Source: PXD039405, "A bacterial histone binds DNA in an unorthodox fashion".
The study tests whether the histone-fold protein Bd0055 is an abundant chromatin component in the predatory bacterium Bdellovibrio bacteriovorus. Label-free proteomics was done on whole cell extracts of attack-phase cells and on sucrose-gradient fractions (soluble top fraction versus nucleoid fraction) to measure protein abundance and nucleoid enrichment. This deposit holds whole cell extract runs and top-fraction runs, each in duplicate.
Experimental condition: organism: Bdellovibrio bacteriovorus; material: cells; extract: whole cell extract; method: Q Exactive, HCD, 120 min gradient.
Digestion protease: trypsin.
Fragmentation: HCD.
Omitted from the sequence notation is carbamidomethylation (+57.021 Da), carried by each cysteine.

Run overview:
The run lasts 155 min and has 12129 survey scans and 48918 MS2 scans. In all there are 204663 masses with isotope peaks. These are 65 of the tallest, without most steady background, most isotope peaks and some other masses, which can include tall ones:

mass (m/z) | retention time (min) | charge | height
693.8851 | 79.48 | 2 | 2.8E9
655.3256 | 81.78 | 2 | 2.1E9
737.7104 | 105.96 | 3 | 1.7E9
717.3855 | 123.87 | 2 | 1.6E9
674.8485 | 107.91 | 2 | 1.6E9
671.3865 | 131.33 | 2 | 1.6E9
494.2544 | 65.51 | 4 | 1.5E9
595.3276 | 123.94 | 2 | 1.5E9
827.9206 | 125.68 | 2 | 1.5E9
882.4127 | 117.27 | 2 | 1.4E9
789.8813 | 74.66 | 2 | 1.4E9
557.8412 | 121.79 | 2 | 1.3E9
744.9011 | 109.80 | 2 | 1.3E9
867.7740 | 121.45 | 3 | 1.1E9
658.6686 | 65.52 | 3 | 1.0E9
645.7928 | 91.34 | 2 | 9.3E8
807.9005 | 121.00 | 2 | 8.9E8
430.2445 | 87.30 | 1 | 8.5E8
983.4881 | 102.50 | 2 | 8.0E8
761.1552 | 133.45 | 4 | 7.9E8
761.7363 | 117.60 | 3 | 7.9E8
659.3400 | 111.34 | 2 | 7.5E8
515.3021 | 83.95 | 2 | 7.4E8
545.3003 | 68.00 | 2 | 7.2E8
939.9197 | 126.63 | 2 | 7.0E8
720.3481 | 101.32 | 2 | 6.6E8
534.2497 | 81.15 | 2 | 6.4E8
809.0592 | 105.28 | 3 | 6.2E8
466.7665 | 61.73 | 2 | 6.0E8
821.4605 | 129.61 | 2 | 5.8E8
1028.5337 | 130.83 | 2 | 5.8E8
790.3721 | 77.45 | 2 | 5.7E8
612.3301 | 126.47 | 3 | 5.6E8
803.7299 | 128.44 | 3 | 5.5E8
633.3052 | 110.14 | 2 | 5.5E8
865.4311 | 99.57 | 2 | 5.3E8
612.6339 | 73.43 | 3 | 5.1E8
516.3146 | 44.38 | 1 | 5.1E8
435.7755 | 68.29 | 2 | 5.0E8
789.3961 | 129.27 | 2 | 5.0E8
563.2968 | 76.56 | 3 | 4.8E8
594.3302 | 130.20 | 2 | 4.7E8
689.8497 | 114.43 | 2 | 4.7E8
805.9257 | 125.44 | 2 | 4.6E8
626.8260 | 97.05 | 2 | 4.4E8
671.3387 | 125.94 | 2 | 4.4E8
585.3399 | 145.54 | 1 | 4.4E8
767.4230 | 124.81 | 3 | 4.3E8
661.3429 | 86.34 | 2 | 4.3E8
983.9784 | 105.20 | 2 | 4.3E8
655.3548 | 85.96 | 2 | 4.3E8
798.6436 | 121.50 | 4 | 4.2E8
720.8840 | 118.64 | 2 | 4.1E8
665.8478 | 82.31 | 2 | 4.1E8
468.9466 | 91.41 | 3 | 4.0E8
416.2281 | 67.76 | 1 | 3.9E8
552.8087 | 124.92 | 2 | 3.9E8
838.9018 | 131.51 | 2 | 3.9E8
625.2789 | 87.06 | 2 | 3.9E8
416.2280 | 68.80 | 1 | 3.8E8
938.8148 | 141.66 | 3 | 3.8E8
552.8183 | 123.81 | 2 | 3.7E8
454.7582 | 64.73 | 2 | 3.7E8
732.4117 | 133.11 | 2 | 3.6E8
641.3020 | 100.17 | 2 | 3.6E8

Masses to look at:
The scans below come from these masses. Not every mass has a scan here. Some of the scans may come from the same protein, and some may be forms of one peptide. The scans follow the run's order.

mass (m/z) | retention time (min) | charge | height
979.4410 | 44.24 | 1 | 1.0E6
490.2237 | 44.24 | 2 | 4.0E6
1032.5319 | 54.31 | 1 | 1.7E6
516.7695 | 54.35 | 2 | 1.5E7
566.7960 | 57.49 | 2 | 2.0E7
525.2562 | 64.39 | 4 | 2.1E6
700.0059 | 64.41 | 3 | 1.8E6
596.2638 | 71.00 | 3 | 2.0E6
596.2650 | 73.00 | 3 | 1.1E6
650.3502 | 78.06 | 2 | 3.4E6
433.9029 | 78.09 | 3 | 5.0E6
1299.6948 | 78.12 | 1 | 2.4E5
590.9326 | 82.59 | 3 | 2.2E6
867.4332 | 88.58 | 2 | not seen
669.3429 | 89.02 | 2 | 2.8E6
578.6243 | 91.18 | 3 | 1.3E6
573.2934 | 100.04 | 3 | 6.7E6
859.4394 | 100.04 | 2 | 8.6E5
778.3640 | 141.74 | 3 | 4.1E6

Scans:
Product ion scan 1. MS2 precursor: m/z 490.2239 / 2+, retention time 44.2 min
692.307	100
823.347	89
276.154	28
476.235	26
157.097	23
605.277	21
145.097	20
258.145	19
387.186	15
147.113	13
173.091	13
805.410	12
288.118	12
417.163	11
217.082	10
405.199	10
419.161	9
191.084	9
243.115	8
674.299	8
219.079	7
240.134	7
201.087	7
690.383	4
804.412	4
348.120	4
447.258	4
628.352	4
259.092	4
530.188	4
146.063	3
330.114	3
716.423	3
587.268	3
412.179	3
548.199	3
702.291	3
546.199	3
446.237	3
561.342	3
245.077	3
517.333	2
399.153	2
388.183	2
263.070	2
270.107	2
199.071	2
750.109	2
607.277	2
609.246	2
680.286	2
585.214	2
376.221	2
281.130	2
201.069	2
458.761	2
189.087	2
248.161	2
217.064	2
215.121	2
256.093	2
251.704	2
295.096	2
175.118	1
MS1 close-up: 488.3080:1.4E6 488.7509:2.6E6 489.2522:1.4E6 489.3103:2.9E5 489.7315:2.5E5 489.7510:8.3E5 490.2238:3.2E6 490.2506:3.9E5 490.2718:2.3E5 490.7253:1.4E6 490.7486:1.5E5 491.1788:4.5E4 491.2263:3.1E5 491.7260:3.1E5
Ranking: {"GVMSEAEEK": "99%"}
Identified fragments:
| m/z | ion |
|---|---|
| 692.307 | y6 |
| 823.347 | y7 |
| 276.154 | y2 |
| 476.235 | y4 |
| 157.097 | b2 |
| 605.277 | y5 |
| 258.145 | y2-H2O |
| 387.186 | y3-H2O |
| 147.113 | y1 |
| 217.082 | internal SE |
| 405.199 | y3 |
| 419.161 | internal MSEA |
| 191.084 | internal MS-CO |
| 674.299 | y6-H2O |
| 219.079 | internal MS |
| 201.087 | internal EA |
| 348.120 | internal MSE |
| 259.092 | internal EE |
| 587.268 | y5-H2O |
| 412.179 | y7²⁺ |
| 199.071 | internal SE-H2O |
| 201.069 | internal MS-H2O |
| 189.087 | internal SE-CO |
Probably co-isolated: TADELAGATK, charge 2, m/z 488.75; its peaks: b2 173.091, y2 248.161, b3 288.118, y4 376.221, b4 417.163, y5 447.258, y8 804.412

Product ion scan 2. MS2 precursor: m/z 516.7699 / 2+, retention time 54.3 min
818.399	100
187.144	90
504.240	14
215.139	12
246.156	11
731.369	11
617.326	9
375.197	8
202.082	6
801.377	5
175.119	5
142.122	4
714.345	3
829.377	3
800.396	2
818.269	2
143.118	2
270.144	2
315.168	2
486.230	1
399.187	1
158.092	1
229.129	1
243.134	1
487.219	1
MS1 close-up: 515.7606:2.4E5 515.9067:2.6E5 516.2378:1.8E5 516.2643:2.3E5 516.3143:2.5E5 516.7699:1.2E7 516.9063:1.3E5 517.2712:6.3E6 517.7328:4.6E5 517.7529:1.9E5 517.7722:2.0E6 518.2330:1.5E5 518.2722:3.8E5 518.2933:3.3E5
Ranking: {"TISNLEEAR": "99%"}
Identified fragments:
| m/z | ion |
|---|---|
| 818.399 | y7 |
| 187.144 | a2 |
| 504.240 | y4 |
| 215.139 | b2 |
| 246.156 | y2 |
| 731.369 | y6 |
| 617.326 | y5 |
| 375.197 | y3 |
| 202.082 | internal SN |
| 801.377 | y7-NH3 |
| 175.119 | y1 |
| 714.345 | y6-NH3 |
| 800.396 | y7-H2O |
| 315.168 | internal ISN |
| 486.230 | y4-H2O |
| 399.187 | b4-NH3 |
| 158.092 | y1-NH3 |
| 229.129 | y2-NH3 |
| 243.134 | internal LE |
| 487.219 | y4-NH3 |

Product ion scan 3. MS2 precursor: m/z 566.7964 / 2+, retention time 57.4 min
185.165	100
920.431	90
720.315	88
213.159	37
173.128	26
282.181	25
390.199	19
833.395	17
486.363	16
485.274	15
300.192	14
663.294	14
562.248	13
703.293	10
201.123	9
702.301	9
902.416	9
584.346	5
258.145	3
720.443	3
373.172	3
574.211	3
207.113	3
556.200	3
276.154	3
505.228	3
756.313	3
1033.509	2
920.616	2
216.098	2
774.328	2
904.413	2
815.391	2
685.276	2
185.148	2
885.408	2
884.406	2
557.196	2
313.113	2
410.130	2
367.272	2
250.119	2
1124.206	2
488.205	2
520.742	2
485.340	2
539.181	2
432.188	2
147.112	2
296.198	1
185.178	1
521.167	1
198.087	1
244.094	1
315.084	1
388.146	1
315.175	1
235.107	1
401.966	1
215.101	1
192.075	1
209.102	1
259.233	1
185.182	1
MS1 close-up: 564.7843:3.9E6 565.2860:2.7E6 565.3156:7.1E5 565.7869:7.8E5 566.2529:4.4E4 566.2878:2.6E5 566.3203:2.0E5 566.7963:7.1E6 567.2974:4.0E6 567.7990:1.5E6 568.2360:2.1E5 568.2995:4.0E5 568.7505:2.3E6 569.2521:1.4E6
Ranking: {"VISIGTGDNEK": "99%"}
Identified fragments:
| m/z | ion |
|---|---|
| 185.165 | a2 |
| 920.431 | y9 |
| 720.315 | y7 |
| 213.159 | b2 |
| 173.128 | internal IS-CO |
| 282.181 | b3-H2O |
| 390.199 | y3 |
| 833.395 | y8 |
| 300.192 | b3 |
| 663.294 | y6 |
| 562.248 | y5 |
| 703.293 | y7-NH3 |
| 201.123 | internal IS |
| 702.301 | y7-H2O |
| 902.416 | y9-H2O |
| 258.145 | y2-H2O |
| 373.172 | y3-NH3 |
| 276.154 | y2 |
| 505.228 | y4 |
| 1033.509 | y10 |
| 216.098 | internal GTG |
| 815.391 | y8-H2O |
| 488.205 | y4-NH3 |
| 147.112 | y1 |
| 198.087 | internal GTG-H2O |
| 244.094 | internal NE |
| 388.146 | internal TGDN |

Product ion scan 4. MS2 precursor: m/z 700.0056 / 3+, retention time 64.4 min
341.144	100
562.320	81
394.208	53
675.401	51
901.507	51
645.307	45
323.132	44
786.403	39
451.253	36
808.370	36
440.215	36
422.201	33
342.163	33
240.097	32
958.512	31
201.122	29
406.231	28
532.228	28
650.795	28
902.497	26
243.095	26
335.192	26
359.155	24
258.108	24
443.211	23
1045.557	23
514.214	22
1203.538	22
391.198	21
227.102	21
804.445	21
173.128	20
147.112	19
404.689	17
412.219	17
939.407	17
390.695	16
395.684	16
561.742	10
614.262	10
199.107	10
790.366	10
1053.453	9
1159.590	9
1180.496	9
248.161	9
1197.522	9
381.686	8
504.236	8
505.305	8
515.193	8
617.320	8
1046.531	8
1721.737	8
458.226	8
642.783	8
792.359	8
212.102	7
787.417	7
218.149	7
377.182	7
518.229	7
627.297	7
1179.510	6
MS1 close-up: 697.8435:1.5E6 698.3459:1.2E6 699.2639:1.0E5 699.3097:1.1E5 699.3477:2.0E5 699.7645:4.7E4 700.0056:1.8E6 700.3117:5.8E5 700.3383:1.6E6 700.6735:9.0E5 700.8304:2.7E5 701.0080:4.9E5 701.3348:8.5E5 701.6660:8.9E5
Ranking: {"EAHGHLYMNSGPEIGVASTK": "99%"}
Identified fragments:
| m/z | ion |
|---|---|
| 562.320 | y6 |
| 394.208 | y8-NH3²⁺ |
| 675.401 | y7 |
| 901.507 | y9 |
| 645.307 | b6 |
| 451.253 | y9²⁺ |
| 808.370 | b7 |
| 958.512 | y10 |
| 406.231 | y4 |
| 532.228 | b5 |
| 335.192 | y3 |
| 1045.557 | y11 |
| 514.214 | b5-H2O |
| 227.102 | internal PE |
| 804.445 | y8 |
| 147.112 | y1 |
| 404.689 | b7²⁺ |
| 939.407 | b8 |
| 395.684 | b7-H2O²⁺ |
| 561.742 | b10-H2O²⁺ |
| 199.107 | internal PE-CO |
| 790.366 | b7-H2O |
| 1053.453 | b9 |
| 1159.590 | y12 |
| 1180.496 | b11-NH3 |
| 248.161 | y2 |
| 1197.522 | b11 |
| 505.305 | y5 |
| 787.417 | y8-NH3 |
| 518.229 | b9-H2O²⁺ |
| 627.297 | b6-H2O |
| 1179.510 | b11-H2O |

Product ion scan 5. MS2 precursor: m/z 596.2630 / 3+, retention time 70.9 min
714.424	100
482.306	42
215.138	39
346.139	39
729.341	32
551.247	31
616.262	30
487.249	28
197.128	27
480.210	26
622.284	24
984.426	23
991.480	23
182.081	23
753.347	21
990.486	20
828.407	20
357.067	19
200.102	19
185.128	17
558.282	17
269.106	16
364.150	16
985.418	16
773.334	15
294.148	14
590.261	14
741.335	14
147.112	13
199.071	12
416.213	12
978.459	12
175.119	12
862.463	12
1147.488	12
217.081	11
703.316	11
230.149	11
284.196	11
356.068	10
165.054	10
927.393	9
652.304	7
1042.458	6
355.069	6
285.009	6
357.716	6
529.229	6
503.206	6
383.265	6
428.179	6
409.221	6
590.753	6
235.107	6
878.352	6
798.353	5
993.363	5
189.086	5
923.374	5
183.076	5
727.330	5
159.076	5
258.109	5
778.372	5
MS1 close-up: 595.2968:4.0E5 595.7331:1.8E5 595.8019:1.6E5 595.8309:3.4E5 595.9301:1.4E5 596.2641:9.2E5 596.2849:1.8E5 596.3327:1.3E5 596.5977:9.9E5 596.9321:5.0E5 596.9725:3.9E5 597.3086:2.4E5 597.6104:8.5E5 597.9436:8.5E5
Ranking: {"ELAYMHAEGYAAGEM[Oxidation]K": "90%"}
Identified fragments:
| m/z | ion |
|---|---|
| 215.138 | a2 |
| 551.247 | y5 |
| 487.249 | y5-CH4SO |
| 480.210 | y4 |
| 622.284 | y6 |
| 984.426 | b9-H2O |
| 200.102 | internal AAG |
| 558.282 | y6-CH4SO |
| 294.148 | y2 |
| 590.261 | y11²⁺ |
| 147.112 | y1 |
| 416.213 | y4-CH4SO |
| 1147.488 | b10-H2O |
| 230.149 | y2-CH4SO |
| 927.393 | b8-H2O |
| 1042.458 | y10 |
| 503.206 | internal AYMH |
| 798.353 | b7-H2O |
| 727.330 | b6-H2O |
| 258.109 | internal AEG |
| 778.372 | y8-CH4SO |

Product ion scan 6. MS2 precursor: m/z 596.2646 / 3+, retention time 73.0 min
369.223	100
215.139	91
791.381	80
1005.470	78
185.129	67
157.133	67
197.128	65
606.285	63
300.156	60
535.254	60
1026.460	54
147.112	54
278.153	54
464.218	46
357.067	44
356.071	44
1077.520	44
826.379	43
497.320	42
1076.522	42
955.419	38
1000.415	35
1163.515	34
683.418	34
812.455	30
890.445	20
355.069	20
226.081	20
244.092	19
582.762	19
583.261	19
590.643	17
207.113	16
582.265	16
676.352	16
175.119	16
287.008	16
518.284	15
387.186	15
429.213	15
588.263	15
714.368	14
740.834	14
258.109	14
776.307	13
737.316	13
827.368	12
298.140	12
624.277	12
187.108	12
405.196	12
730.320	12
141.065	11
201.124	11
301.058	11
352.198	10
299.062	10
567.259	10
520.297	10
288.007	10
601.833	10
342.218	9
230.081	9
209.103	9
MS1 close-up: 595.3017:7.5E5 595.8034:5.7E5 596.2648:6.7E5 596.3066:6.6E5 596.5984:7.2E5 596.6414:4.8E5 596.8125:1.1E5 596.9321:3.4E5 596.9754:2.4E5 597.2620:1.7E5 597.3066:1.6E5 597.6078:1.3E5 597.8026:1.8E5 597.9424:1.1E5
Ranking: {"ELAYM[Oxidation]HAEGYAAGEMK": "99%"}
Identified fragments:
| m/z | ion |
|---|---|
| 215.139 | a2 |
| 606.285 | y6 |
| 535.254 | y5 |
| 1026.460 | y10 |
| 147.112 | y1 |
| 278.153 | y2 |
| 464.218 | y4 |
| 826.379 | y8 |
| 955.419 | y9 |
| 1000.415 | b9-H2O |
| 1163.515 | y11 |
| 582.762 | y11²⁺ isotope |
| 583.261 | y11²⁺ 2nd isotope |
| 582.265 | y11²⁺ |
| 258.109 | internal AEG |
| 737.316 | y13²⁺ |
| 624.277 | b5 |

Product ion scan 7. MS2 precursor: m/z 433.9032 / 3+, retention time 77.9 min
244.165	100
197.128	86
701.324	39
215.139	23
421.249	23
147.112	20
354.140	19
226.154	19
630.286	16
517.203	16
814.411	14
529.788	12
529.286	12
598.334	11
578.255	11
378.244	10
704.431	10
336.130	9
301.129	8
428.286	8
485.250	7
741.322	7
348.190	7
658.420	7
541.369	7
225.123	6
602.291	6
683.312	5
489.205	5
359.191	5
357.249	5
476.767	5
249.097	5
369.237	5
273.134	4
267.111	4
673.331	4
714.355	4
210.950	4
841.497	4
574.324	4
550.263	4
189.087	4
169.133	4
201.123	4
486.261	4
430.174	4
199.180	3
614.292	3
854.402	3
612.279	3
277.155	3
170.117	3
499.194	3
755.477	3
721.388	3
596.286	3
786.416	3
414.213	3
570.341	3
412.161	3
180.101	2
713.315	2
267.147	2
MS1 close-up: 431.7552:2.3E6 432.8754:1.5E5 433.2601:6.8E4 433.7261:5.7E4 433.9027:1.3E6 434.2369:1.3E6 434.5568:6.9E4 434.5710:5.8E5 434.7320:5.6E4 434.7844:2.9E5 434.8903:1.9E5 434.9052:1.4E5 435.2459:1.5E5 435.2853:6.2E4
Ranking: {"EISEHYLAIPK": "99%"}
Identified fragments:
| m/z | ion |
|---|---|
| 244.165 | y2 |
| 215.139 | a2 |
| 421.249 | y7²⁺ |
| 147.112 | y1 |
| 354.140 | internal SEH |
| 226.154 | y2-H2O |
| 517.203 | internal SEHY |
| 529.788 | y9²⁺ isotope |
| 529.286 | y9²⁺ |
| 578.255 | b5-H2O |
| 704.431 | y6 |
| 336.130 | internal SEH-H2O |
| 428.286 | y4 |
| 485.250 | internal HYLA |
| 741.322 | b6-H2O |
| 348.190 | internal YLA |
| 541.369 | y5 |
| 225.123 | b2-H2O |
| 357.249 | y3 |
| 476.767 | y8-H2O²⁺ |
| 841.497 | y7 |
| 430.174 | internal EHY |
| 854.402 | b7-H2O |
| 414.213 | internal HYL |
| 412.161 | internal EHY-H2O |

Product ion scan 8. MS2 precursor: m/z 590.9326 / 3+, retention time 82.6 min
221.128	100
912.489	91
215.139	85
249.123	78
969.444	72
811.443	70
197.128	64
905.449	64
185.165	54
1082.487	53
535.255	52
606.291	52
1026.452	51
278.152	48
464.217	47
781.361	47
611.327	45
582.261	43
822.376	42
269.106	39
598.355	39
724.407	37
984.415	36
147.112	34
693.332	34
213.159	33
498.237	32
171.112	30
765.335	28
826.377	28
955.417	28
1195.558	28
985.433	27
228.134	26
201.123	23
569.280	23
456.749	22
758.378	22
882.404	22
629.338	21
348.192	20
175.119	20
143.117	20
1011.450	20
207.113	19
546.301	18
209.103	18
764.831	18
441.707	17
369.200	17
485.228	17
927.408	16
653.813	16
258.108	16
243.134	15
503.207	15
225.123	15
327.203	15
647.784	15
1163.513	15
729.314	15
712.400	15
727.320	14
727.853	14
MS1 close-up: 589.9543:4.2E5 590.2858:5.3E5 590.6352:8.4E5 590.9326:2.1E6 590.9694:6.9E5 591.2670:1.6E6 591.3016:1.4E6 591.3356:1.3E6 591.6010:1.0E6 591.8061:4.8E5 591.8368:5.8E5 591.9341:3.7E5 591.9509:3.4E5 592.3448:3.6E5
Compared with scan 5, this peptide measures about 15.99 Da lighter. Shared peaks include scan 5's y1. Moved by the same mass: scan 5's y2 to 278.152, y4 to 464.217, y5 to 535.255, y6 to 606.291, y10 to 1026.452.
Ranking: {"ELAYMHAEGYAAGEMK": "99%"}
Identified fragments:
| m/z | ion |
|---|---|
| 215.139 | a2 |
| 535.255 | y5 |
| 606.291 | y6 |
| 1026.452 | y10 |
| 278.152 | y2 |
| 464.217 | y4 |
| 582.261 | y11²⁺ |
| 984.415 | b9-H2O |
| 147.112 | y1 |
| 765.335 | y14²⁺ isotope |
| 826.377 | y8 |
| 955.417 | y9 |
| 348.192 | internal LAY |
| 764.831 | y14²⁺ |
| 927.408 | b8-H2O |
| 258.108 | internal AEG |
| 243.134 | b2 |
| 503.207 | internal AYMH |
| 225.123 | b2-H2O |
| 647.784 | y12²⁺ |
| 1163.513 | y11 |
| 729.314 | y13²⁺ |
| 727.320 | b6-H2O |

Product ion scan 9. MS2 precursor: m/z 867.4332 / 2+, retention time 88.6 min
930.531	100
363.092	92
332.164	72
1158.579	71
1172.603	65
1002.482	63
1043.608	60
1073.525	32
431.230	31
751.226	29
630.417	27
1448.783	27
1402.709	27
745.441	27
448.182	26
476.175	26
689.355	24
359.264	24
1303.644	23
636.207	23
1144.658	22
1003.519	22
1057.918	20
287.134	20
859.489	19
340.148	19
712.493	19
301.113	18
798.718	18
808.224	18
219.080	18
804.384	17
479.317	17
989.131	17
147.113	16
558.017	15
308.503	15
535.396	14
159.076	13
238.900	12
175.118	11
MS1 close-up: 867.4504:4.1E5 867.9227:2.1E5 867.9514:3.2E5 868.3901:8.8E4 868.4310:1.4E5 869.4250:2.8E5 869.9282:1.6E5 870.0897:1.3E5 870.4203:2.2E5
Ranking: {"M[Oxidation]AIVMVAPTDHLYEK": "99%"}
Identified fragments:
| m/z | ion |
|---|---|
| 332.164 | b3 |
| 1172.603 | y10 |
| 1002.482 | y8 |
| 1073.525 | y9 |
| 431.230 | b4 |
| 1402.709 | y12 |
| 689.355 | y5 |
| 1303.644 | y11 |
| 219.080 | b2 |
| 804.384 | y6 |
| 147.113 | y1 |

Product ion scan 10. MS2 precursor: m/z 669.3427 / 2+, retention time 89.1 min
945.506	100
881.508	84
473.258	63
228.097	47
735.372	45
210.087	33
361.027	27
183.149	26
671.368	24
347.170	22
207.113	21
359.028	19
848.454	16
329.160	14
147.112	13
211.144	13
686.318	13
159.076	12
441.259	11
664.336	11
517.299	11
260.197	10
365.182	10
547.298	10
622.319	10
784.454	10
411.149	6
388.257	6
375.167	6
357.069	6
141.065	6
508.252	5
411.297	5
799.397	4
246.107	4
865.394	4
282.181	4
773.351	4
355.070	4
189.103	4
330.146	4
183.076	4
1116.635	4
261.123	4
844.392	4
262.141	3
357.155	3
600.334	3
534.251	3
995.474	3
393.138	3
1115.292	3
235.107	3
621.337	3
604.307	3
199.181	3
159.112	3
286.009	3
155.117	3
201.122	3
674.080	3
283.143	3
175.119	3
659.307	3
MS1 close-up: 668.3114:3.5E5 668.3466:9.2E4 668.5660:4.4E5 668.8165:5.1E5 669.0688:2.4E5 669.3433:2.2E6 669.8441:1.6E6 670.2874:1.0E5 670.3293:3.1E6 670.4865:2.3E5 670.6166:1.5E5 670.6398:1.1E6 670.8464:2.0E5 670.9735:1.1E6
Ranking: {"GTSFPIAM[Oxidation]EGALK": "99%"}
Identified fragments:
| m/z | ion |
|---|---|
| 945.506 | y9 |
| 881.508 | y9-CH4SO |
| 473.258 | y9²⁺ |
| 228.097 | b3-H2O |
| 735.372 | y7 |
| 183.149 | internal PI-CO |
| 671.368 | y7-CH4SO |
| 207.113 | internal SF-CO |
| 848.454 | y8 |
| 147.112 | y1 |
| 211.144 | internal PI |
| 159.076 | b2 |
| 441.259 | y9-CH4SO²⁺ |
| 664.336 | y6 |
| 517.299 | y5 |
| 260.197 | y2 |
| 784.454 | y8-CH4SO |
| 388.257 | y4 |
| 375.167 | b4-H2O |
| 141.065 | b2-H2O |
| 246.107 | b3 |
| 282.181 | internal PIA |
| 600.334 | y6-CH4SO |
| 235.107 | internal SF |

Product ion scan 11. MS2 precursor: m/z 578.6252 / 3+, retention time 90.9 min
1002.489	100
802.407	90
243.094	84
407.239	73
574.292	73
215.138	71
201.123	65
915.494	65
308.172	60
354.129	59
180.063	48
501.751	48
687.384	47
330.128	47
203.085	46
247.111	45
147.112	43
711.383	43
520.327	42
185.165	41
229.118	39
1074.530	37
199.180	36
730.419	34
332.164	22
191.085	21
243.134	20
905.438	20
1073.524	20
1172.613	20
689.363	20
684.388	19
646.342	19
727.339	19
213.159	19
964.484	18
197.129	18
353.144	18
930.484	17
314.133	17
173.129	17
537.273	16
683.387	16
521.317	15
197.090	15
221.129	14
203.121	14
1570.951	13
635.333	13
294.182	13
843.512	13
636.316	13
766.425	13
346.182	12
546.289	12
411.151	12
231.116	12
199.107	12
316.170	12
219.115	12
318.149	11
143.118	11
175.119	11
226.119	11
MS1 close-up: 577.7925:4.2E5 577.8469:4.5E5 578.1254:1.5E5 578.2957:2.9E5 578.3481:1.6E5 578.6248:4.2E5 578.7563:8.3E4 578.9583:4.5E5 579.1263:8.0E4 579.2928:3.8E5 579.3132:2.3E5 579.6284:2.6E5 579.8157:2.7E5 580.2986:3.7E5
Same neutral mass as scan 9, in a different charge state, but 2 min later. A modification may sit on another residue here, which would move the fragments between the two sites. Recurring here: that scan's y1, y5, y8, y9 and y10.
Ranking: {"MAIVM[Oxidation]VAPTDHLYEK": "98%"}
Identified fragments:
| m/z | ion |
|---|---|
| 1002.489 | y8 |
| 501.751 | y8²⁺ |
| 203.085 | b2 |
| 147.112 | y1 |
| 905.438 | y7 |
| 1073.524 | y9 |
| 1172.613 | y10 |
| 689.363 | y5 |
| 930.484 | b9 |
| 537.273 | y9²⁺ |
| 316.170 | b3 |

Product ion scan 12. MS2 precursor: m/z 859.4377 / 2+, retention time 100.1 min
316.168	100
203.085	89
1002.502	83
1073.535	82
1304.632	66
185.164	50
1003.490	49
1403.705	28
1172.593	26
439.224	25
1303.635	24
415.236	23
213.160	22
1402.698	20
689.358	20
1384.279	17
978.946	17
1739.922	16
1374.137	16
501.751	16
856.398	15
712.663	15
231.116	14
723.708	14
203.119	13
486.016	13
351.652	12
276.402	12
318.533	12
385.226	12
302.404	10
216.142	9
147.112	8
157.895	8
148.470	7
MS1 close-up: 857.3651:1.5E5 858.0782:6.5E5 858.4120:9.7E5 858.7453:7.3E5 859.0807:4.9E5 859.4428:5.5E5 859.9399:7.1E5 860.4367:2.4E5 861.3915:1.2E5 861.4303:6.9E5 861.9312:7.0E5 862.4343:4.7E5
Compared with scan 9, the neutral mass is about 15.99 Da lighter. The peaks in common include that scan's y1, y5, y8, y9, y10, y11 and y12. Moved by the same mass: scan 9's b2 to 203.085, b3 to 316.168, b4 to 415.236.
Ranking: {"MAIVMVAPTDHLYEK": "99%"}
Identified fragments:
| m/z | ion |
|---|---|
| 316.168 | b3 |
| 203.085 | b2 |
| 1002.502 | y8 |
| 1073.535 | y9 |
| 185.164 | internal IV-CO |
| 1403.705 | y12 isotope |
| 1172.593 | y10 |
| 439.224 | y3 |
| 1303.635 | y11 |
| 415.236 | b4 |
| 213.160 | internal IV |
| 1402.698 | y12 |
| 689.358 | y5 |
| 501.751 | y8²⁺ |
| 231.116 | internal VM |
| 203.119 | internal VM-CO |
| 147.112 | y1 |

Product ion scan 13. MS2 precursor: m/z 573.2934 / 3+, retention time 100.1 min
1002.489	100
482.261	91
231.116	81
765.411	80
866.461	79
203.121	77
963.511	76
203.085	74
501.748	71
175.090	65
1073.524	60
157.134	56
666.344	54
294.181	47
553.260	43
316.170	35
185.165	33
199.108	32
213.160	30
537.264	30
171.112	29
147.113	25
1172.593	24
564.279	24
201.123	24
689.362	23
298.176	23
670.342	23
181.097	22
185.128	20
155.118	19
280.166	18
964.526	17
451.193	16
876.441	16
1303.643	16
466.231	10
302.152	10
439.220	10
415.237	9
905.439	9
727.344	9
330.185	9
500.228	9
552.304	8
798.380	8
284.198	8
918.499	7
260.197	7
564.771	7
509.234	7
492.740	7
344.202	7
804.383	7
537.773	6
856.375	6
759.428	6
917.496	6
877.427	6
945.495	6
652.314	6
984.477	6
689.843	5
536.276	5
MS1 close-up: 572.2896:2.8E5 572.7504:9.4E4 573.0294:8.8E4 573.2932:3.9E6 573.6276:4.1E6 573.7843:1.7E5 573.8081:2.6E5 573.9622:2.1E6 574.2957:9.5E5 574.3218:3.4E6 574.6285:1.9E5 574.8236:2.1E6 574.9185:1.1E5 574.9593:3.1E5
Same neutral mass as scan 12, in a different charge state and at about the same time. The peaks in common include scan 12's y1, y3, y5, y8, y8²⁺, y9, y10 and y11.
Ranking: {"MAIVMVAPTDHLYEK": "99%"}
Identified fragments:
| m/z | ion |
|---|---|
| 1002.489 | y8 |
| 203.085 | b2 |
| 501.748 | y8²⁺ |
| 175.090 | a2 |
| 1073.524 | y9 |
| 316.170 | b3 |
| 537.264 | y9²⁺ |
| 147.113 | y1 |
| 1172.593 | y10 |
| 564.279 | internal PTDHL |
| 689.362 | y5 |
| 451.193 | internal PTDH |
| 1303.643 | y11 |
| 302.152 | internal MVA |
| 439.220 | y3 |
| 415.237 | b4 |
| 905.439 | y7 |
| 727.344 | internal PTDHLY |
| 330.185 | internal VMV |
| 552.304 | y4 |
| 284.198 | internal AIV |
| 492.740 | y8-H2O²⁺ |
| 344.202 | internal IVM |
| 804.383 | y6 |
| 652.314 | y11²⁺ |
| 984.477 | y8-H2O |

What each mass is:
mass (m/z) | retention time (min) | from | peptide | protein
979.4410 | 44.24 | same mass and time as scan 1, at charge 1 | GVMSEAEEK | glmS
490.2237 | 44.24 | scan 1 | GVMSEAEEK | glmS
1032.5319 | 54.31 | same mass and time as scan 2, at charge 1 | TISNLEEAR | glmS
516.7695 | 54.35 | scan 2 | TISNLEEAR | glmS
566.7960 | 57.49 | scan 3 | VISIGTGDNEK | glmS
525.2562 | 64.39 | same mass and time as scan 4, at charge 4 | EAHGHLYMNSGPEIGVASTK | glmS
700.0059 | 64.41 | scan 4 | EAHGHLYMNSGPEIGVASTK | glmS
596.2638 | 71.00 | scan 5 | ELAYMHAEGYAAGEM[Oxidation]K | glmS
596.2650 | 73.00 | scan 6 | ELAYM[Oxidation]HAEGYAAGEMK | glmS
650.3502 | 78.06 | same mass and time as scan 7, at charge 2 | EISEHYLAIPK | glmS
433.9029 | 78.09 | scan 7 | EISEHYLAIPK | glmS
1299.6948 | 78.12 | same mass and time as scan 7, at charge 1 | EISEHYLAIPK | glmS
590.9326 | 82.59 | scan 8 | ELAYMHAEGYAAGEMK | glmS
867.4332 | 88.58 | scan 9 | M[Oxidation]AIVMVAPTDHLYEK | glmS
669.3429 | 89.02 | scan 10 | GTSFPIAM[Oxidation]EGALK | glmS
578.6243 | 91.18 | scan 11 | MAIVM[Oxidation]VAPTDHLYEK | glmS
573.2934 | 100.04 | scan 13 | MAIVMVAPTDHLYEK | glmS
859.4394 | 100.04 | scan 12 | MAIVMVAPTDHLYEK | glmS
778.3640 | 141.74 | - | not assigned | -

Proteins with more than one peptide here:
- Scans 1, 2, 3, 4, 5, 6, 7, 8, 9, 10, 11, 12 and 13: 8 peptides of Glutamine--fructose-6-phosphate aminotransferase [isomerizing] (glmS, Q6MHW0). These scans cover residues 403-422, 443-451, 493-505, 508-523, 534-557, 563-573 and 576-586 of its 628 residues.